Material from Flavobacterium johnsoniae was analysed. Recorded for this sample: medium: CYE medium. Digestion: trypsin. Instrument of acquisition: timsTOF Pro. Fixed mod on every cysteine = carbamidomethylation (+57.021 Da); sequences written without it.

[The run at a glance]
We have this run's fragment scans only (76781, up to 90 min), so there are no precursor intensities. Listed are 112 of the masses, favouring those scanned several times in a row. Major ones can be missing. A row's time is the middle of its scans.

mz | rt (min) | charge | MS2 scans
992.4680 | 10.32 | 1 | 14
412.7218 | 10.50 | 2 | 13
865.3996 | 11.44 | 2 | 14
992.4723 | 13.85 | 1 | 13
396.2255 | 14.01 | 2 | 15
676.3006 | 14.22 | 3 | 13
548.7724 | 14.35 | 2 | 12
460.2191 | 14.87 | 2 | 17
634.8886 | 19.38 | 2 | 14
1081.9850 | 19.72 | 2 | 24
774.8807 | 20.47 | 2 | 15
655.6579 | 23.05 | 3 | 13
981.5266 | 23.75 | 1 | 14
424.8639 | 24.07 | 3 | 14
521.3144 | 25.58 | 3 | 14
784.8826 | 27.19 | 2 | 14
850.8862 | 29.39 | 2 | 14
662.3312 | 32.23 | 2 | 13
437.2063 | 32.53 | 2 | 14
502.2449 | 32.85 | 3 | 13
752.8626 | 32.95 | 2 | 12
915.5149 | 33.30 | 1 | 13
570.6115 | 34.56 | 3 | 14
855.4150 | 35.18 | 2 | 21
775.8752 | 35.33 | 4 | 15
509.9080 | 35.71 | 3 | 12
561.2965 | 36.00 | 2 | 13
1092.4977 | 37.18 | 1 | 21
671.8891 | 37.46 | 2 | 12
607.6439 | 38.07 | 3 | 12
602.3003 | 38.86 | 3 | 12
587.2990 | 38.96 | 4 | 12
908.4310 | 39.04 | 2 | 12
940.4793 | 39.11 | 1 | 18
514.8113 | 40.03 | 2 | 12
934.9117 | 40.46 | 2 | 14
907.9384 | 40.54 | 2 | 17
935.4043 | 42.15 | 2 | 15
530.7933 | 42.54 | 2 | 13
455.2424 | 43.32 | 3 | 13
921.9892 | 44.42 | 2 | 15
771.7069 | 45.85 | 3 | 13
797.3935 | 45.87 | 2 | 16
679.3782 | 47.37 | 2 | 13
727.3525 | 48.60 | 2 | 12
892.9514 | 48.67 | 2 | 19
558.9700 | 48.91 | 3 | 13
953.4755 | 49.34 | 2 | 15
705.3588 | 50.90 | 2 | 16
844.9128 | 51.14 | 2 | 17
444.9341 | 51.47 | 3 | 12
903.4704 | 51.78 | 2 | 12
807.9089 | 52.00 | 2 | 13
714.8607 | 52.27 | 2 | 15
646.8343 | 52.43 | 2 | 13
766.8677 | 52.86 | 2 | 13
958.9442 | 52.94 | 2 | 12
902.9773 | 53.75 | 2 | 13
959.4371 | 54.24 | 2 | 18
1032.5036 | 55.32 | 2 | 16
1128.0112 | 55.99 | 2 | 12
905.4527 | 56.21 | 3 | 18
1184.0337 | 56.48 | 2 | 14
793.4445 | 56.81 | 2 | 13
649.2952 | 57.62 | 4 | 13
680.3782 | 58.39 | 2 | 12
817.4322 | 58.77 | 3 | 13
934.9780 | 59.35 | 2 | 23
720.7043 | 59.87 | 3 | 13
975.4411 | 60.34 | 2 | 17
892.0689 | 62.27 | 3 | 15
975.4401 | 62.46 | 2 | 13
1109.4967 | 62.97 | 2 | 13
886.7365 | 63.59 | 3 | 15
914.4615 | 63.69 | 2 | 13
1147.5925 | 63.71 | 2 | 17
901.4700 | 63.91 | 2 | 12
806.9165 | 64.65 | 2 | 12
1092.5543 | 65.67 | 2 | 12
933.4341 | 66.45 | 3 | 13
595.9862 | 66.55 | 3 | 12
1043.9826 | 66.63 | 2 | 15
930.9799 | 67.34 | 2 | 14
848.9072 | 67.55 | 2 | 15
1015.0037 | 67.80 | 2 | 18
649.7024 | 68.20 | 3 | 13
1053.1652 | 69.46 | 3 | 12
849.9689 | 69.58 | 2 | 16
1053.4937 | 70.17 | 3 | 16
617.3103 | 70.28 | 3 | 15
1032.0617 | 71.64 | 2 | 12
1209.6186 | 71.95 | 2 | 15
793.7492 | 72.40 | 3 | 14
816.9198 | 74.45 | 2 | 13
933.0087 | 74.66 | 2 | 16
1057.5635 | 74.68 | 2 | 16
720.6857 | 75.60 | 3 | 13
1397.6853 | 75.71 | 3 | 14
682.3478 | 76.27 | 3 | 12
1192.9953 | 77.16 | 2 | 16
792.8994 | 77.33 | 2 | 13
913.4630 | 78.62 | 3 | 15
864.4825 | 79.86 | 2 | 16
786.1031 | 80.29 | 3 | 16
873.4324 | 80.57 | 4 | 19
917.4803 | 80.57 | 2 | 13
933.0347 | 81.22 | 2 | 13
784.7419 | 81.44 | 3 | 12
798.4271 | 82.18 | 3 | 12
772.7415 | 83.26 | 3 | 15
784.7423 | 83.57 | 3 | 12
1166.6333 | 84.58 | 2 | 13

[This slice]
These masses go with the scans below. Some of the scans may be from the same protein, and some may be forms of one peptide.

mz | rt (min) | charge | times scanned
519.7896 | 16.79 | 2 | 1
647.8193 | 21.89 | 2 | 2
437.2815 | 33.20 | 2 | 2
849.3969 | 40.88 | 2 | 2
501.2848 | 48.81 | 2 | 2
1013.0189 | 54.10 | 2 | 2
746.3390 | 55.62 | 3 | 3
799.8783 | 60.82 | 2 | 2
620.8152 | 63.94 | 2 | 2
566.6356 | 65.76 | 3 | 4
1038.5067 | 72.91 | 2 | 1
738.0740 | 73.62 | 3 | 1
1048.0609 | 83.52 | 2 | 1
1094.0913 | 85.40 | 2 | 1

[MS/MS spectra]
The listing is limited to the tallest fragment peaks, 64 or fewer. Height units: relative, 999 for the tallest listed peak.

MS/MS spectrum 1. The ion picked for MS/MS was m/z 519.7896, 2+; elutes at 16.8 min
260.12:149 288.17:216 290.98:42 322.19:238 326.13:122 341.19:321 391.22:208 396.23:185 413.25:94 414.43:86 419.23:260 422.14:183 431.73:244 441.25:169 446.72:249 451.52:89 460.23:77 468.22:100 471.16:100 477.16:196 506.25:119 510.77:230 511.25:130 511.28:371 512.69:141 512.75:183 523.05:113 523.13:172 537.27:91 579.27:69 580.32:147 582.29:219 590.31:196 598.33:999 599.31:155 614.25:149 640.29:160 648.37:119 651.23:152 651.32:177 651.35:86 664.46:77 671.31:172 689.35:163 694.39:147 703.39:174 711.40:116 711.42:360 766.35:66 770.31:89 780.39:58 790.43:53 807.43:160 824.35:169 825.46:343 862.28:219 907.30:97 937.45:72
Interpretation: GGVNISAVHGK (very strong)
Source protein: coproporphyrinogen oxidase (Fjoh_0950, A5FLD4)
What each peak is: 341.19 = y3+, 413.25 = a5+, 441.25 = b5+, 511.25 = b6-NH3+, 511.28 = precursor-NH3++, 580.32 = y6-H2O+, 582.29 = b7-NH3+, 598.33 = y6+, 599.31 = b7+, 694.39 = y7-NH3+, 711.42 = y7+, 807.43 = y8-H2O+, 825.46 = y8+

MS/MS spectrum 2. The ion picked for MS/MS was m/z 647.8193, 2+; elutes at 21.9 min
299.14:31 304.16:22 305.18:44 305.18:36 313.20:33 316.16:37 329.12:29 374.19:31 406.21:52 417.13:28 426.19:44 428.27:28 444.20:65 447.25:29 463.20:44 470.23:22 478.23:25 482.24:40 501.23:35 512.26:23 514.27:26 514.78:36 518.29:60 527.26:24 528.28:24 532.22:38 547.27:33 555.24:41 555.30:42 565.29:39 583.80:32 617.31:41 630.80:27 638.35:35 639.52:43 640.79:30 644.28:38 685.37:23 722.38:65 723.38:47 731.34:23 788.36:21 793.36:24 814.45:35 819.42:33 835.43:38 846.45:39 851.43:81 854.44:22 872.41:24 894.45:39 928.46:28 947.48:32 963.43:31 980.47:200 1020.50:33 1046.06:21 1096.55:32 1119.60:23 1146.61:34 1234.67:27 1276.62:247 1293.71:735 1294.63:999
Interpretation: EGKEEGFITER (strong)
Source protein: Helicase HerA-like C-terminal domain-containing protein (SAMN05444388_11114, A0A1M5T770)
What each peak is: 304.16 = y2+, 426.19 = b4-H2O+, 444.20 = b4+, 518.29 = y4+, 555.24 = b5-H2O+, 722.38 = y6+, 851.43 = y7+, 872.41 = b8-H2O+, 963.43 = y8-NH3+, 980.47 = y8+, 1294.63 = precursor+

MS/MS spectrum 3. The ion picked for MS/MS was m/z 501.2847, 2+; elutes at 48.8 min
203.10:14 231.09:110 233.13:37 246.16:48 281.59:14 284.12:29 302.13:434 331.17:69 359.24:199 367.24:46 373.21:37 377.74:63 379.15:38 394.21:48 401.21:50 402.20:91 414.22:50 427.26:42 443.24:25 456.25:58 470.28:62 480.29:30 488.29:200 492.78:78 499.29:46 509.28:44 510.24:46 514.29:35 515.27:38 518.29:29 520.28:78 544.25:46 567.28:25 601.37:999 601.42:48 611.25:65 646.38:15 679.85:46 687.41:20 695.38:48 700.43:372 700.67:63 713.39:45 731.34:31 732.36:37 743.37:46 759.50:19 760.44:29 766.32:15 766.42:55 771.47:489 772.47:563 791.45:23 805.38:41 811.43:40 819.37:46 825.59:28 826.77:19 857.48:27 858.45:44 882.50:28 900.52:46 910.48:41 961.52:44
Interpretation: TEAVLELAR (very strong)
Source protein: Carboxypeptidase-like regulatory domain-containing protein (Fjoh_0576, A5FMF7)
What each peak is: 203.10 = a2+, 231.09 = b2+, 246.16 = y2+, 302.13 = b3+, 359.24 = y3+, 401.21 = b4+, 427.26 = internal-LELA, 470.28 = y4-H2O+, 488.29 = y4+, 492.78 = precursor-NH3++, 514.29 = b5+, 601.37 = y5+, 700.43 = y6+, 771.47 = y7+, 882.50 = y8-H2O+, 900.52 = y8+

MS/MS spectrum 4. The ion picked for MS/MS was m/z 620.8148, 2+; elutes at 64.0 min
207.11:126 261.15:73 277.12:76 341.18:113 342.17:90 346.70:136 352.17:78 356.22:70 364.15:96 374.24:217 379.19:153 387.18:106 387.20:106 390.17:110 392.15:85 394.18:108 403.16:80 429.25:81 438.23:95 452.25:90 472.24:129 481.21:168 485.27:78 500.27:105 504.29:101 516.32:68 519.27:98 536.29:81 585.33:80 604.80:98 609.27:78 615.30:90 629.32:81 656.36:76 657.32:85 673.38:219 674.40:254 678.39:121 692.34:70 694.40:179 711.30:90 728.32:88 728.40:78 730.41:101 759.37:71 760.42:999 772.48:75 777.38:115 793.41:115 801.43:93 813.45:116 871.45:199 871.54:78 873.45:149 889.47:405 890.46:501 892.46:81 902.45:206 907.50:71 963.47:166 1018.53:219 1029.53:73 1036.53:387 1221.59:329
Interpretation: GFFESGIELNK (very strong)
Source protein: Carboxypeptidase-like regulatory domain-containing protein (Fjoh_0576, A5FMF7)
What each peak is: 261.15 = y2+, 352.17 = b3+, 356.22 = internal-IEL, 364.15 = internal-FES, 374.24 = y3+, 387.18 = internal-ESGI, 481.21 = b4+, 485.27 = y4-H2O+, 656.36 = y6-NH3+, 673.38 = y6+, 760.42 = y7+, 871.45 = y8-H2O+, 889.47 = y8+, 1018.53 = y9-H2O+, 1036.53 = y9+

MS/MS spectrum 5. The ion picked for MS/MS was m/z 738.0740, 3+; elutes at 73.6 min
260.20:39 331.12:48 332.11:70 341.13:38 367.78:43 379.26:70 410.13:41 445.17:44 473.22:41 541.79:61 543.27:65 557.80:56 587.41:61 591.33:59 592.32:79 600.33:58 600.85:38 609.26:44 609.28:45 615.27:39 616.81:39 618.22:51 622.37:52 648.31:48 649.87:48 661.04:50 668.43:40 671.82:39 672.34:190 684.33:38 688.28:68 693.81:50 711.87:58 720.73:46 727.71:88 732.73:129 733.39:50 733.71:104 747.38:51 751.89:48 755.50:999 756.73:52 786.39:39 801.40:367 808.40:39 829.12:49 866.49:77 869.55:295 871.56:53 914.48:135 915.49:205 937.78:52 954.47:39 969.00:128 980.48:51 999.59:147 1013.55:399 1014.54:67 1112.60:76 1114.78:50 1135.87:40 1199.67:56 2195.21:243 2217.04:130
Interpretation: TDDLKEVIVSNENPALTIIK (strong)
Source protein: Carboxypeptidase-like regulatory domain-containing protein (Fjoh_0576, A5FMF7)
What each peak is: 260.20 = y2+, 331.12 = internal-SNE, 332.11 = b3+, 445.17 = internal-SNEN, 541.79 = b10-H2O++, 587.41 = y5+, 591.33 = y11-H2O++, 600.33 = y11++, 649.87 = y12++, 672.34 = b12++, 755.50 = y7+, 801.40 = b7+, 869.55 = y8+, 914.48 = b8+, 1013.55 = b9+, 1199.67 = y11+

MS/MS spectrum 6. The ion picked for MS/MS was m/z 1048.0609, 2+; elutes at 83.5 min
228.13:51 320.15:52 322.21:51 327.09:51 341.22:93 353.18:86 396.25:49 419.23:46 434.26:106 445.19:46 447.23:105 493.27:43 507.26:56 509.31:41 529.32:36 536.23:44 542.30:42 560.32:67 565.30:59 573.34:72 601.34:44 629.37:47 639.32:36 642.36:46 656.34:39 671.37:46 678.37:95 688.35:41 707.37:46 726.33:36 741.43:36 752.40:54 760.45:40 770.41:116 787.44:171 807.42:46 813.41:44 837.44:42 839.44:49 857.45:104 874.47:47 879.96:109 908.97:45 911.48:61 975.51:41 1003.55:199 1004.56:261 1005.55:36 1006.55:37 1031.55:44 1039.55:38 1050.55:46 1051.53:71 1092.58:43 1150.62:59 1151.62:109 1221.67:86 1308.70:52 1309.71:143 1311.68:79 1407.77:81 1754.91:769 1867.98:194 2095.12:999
Interpretation: INLPYSVSAFPVELMSLSK (very strong)
Source protein: Helicase HerA-like C-terminal domain-containing protein (SAMN05444388_11114, A0A1M5T770)
What each peak is: 228.13 = b2+, 341.22 = b3+, 434.26 = y4+, 447.23 = internal-PYSV, 493.27 = y9-H2O++, 565.30 = y5+, 601.34 = b5+, 678.37 = y6+, 688.35 = b6+, 770.41 = b7-NH3+, 787.44 = b7+, 807.42 = y7+, 857.45 = b8-NH3+, 874.47 = b8+, 1003.55 = y9+, 1039.55 = precursor-NH3++, 1092.58 = b10+, 1150.62 = y10+, 1221.67 = y11+, 1308.70 = y12+, 1407.77 = y13+, 1754.91 = y16+, 1867.98 = y17+, 2095.12 = precursor+

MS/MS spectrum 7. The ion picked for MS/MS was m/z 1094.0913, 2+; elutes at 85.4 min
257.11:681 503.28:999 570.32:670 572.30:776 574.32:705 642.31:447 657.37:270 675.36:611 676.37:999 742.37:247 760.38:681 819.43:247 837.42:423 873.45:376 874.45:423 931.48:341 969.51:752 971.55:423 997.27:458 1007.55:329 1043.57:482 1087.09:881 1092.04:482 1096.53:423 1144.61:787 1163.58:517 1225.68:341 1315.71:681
Interpretation: TDELLTSLGIGEALVTALNEK (strong)
Source protein: Helicase HerA-like C-terminal domain-containing protein (SAMN05444388_11114, A0A1M5T770)
What each peak is: 503.28 = y4+, 572.30 = b5+, 574.32 = y5+, 675.36 = y6+, 742.37 = b7-H2O+, 760.38 = b7+, 873.45 = b8+, 1043.57 = b10+, 1144.61 = y11+

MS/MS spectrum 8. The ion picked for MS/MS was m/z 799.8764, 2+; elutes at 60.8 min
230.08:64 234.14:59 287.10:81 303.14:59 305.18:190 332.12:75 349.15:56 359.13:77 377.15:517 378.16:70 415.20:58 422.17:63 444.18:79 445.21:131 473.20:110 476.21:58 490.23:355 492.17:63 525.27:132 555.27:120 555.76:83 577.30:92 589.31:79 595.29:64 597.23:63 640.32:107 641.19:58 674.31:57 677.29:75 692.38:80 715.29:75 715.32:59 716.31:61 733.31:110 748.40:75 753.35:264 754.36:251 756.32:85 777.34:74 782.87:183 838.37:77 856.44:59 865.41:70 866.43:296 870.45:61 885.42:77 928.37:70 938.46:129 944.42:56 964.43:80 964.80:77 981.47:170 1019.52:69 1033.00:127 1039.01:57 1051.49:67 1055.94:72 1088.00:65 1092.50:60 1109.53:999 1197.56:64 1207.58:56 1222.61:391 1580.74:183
Interpretation: DNFIQDINNGYSAK (very strong)
Source protein: Helicase HerA-like C-terminal domain-containing protein (SAMN05444388_11114, A0A1M5T770)
What each peak is: 230.08 = b2+, 305.18 = y3+, 349.15 = a3+, 359.13 = b3-H2O+, 377.15 = b3+, 422.17 = internal-NGYS, 473.20 = b4-NH3+, 490.23 = b4+, 525.27 = y5+, 555.27 = y10++, 715.29 = b6-H2O+, 733.31 = b6+, 753.35 = y7+, 866.43 = y8+, 964.43 = y9-NH3+, 981.47 = y9+, 1092.50 = y10-NH3+, 1109.53 = y10+, 1222.61 = y11+

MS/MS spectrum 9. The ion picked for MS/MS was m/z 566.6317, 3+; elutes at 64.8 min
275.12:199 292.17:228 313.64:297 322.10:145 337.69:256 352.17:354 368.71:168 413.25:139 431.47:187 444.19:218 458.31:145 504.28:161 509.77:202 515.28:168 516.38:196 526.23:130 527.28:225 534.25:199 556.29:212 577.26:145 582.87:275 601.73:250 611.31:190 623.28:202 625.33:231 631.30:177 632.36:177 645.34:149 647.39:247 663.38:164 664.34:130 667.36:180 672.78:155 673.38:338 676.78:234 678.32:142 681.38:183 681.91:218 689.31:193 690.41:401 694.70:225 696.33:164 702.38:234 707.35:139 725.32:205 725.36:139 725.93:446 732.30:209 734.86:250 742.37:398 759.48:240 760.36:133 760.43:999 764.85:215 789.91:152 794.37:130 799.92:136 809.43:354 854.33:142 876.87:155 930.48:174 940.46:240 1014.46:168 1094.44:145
Interpretation: TLDKGFFESGIELNK (strong)
Source protein: Carboxypeptidase-like regulatory domain-containing protein (Fjoh_0576, A5FMF7)
What each peak is: 515.28 = b5+, 673.38 = y6+, 742.37 = y13++, 760.43 = y7+, 789.91 = y14-H2O++

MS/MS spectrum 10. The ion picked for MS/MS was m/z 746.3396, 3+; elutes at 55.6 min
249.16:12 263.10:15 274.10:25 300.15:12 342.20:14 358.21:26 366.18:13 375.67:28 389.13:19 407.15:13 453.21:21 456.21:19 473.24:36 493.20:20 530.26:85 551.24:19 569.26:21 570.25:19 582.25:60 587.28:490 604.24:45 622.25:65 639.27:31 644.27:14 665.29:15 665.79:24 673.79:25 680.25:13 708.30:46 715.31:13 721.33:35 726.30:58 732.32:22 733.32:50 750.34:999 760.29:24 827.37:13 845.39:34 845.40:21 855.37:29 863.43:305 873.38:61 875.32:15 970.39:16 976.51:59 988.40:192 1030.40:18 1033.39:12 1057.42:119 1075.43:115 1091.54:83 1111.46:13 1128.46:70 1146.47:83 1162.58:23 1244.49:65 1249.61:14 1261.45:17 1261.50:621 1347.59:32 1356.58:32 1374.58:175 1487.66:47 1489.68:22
Interpretation: not identified

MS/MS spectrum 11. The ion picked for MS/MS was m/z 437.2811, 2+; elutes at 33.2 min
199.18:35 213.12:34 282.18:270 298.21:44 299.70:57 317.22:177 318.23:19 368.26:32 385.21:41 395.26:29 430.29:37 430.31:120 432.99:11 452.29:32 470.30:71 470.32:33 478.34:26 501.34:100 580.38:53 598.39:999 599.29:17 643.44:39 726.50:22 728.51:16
Interpretation: FKPAILGK (very strong)
Source protein: Type IX secretion system membrane protein PorP/SprF (Fjoh_3951, A5FCV6)
What each peak is: 298.21 = internal-AIL, 299.70 = y6++, 317.22 = y3+, 430.31 = y4+, 452.29 = internal-PAILG, 501.34 = y5+, 598.39 = y6+, 726.50 = y7+

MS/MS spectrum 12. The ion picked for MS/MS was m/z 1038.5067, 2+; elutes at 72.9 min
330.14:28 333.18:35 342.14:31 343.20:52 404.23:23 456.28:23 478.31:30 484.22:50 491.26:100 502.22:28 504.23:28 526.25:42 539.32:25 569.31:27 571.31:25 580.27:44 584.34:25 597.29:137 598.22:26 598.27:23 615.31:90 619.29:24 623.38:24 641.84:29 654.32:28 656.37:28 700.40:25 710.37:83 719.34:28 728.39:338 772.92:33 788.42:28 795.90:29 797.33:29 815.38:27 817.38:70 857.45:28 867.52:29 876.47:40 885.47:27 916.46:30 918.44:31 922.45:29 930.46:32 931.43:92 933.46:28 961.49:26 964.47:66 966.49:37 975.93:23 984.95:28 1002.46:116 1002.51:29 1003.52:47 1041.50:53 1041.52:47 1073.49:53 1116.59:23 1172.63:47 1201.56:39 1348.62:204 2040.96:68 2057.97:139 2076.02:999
Interpretation: SQNATLLFQAANYYSATGR (very strong)
Source protein: Uncharacterized protein (Fjoh_3076, A5FFC2)
What each peak is: 330.14 = b3+, 333.18 = y3+, 404.23 = y4+, 484.22 = b5-H2O+, 491.26 = y5+, 502.22 = b5+, 597.29 = b6-H2O+, 598.27 = b6-NH3+, 615.31 = b6+, 654.32 = y6+, 710.37 = b7-H2O+, 728.39 = b7+, 817.38 = y7+, 857.45 = b8-H2O+, 922.45 = y17-NH3++, 931.43 = y8+, 1002.46 = y9+, 1003.52 = b9+, 1073.49 = y10+, 1201.56 = y11+, 1348.62 = y12+, 2076.02 = precursor+

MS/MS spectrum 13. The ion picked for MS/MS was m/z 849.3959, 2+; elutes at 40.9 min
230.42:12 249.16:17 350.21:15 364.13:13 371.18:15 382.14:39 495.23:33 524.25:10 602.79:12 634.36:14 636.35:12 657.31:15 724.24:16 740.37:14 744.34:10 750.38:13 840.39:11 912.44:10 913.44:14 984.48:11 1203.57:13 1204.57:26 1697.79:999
Interpretation: SMYIGYAYDRETTK (strong)
Source protein: Type IX secretion system membrane protein PorP/SprF (Fjoh_3951, A5FCV6)
What each peak is: 364.13 = b3-H2O+, 382.14 = b3+, 495.23 = b4+, 634.36 = y5+, 740.37 = y12++, 840.39 = precursor-H2O++, 912.44 = y7+, 1203.57 = y10+, 1697.79 = precursor+

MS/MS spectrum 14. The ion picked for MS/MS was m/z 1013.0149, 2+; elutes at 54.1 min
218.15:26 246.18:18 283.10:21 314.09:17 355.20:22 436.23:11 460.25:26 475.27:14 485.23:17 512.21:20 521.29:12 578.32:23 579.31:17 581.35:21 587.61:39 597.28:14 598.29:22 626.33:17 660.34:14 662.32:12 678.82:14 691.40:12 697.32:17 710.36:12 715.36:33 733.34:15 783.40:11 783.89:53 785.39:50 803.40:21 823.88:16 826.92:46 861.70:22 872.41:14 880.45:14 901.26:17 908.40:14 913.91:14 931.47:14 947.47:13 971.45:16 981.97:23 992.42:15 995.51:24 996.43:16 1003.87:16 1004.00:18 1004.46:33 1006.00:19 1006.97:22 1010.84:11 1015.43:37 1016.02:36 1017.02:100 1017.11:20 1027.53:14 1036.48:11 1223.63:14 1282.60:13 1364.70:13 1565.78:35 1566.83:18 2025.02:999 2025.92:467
Interpretation: LTSASPSASFQQEIGSSTVK (strong)
Source protein: Uncharacterized protein (Fjoh_3076, A5FFC2)
What each peak is: 246.18 = y2+, 355.20 = b4-H2O+, 460.25 = b5+, 521.29 = y5+, 578.32 = y6+, 691.40 = y7+, 715.36 = b8+, 783.40 = y15++, 803.40 = y8-NH3+, 826.92 = y16++, 931.47 = y9-NH3+, 947.47 = y19-H2O++, 1004.00 = precursor-H2O++, 1223.63 = y11+, 1565.78 = y15+, 2025.02 = precursor+

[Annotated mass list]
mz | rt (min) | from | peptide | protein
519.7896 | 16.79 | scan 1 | GGVNISAVHGK | coproporphyrinogen oxidase (A5FLD4)
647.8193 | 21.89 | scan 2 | EGKEEGFITER | Helicase HerA-like C-terminal domain-containing protein (A0A1M5T770)
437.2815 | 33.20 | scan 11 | FKPAILGK | Type IX secretion system membrane protein PorP/SprF (A5FCV6)
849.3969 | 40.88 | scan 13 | SMYIGYAYDRETTK | Type IX secretion system membrane protein PorP/SprF (A5FCV6)
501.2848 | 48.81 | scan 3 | TEAVLELAR | Carboxypeptidase-like regulatory domain-containing protein (A5FMF7)
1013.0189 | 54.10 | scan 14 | LTSASPSASFQQEIGSSTVK | Uncharacterized protein (A5FFC2)
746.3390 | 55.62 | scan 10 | unlabelled | -
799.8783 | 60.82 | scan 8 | DNFIQDINNGYSAK | Helicase HerA-like C-terminal domain-containing protein (A0A1M5T770)
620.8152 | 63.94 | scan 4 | GFFESGIELNK | Carboxypeptidase-like regulatory domain-containing protein (A5FMF7)
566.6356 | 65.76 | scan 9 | TLDKGFFESGIELNK | Carboxypeptidase-like regulatory domain-containing protein (A5FMF7)
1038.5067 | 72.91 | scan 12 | SQNATLLFQAANYYSATGR | Uncharacterized protein (A5FFC2)
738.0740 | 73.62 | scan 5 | TDDLKEVIVSNENPALTIIK | Carboxypeptidase-like regulatory domain-containing protein (A5FMF7)
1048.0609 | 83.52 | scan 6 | INLPYSVSAFPVELMSLSK | Helicase HerA-like C-terminal domain-containing protein (A0A1M5T770)
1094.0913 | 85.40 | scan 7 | TDELLTSLGIGEALVTALNEK | Helicase HerA-like C-terminal domain-containing protein (A0A1M5T770)

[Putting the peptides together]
- Scans 2, 6, 7 and 8: 4 peptides of Helicase HerA-like C-terminal domain-containing protein (SAMN05444388_11114, A0A1M5T770). These scans cover residues 5-18, 93-103, 107-125 and 373-393 of its 505 residues.
- Scans 3, 4, 5 and 9: 4 peptides of Carboxypeptidase-like regulatory domain-containing protein (Fjoh_0576, A5FMF7). These scans cover residues 94-113, 578-586 and 780-794 of its 831 residues.
- Scans 11 and 13: 2 peptides of Type IX secretion system membrane protein PorP/SprF (Fjoh_3951, A5FCV6). These scans cover residues 209-216 and 260-273 of its 303 residues.
- Scans 12 and 14: 2 peptides of Uncharacterized protein (Fjoh_3076, A5FFC2). These scans cover residues 27-46 and 197-215 of its 290 residues.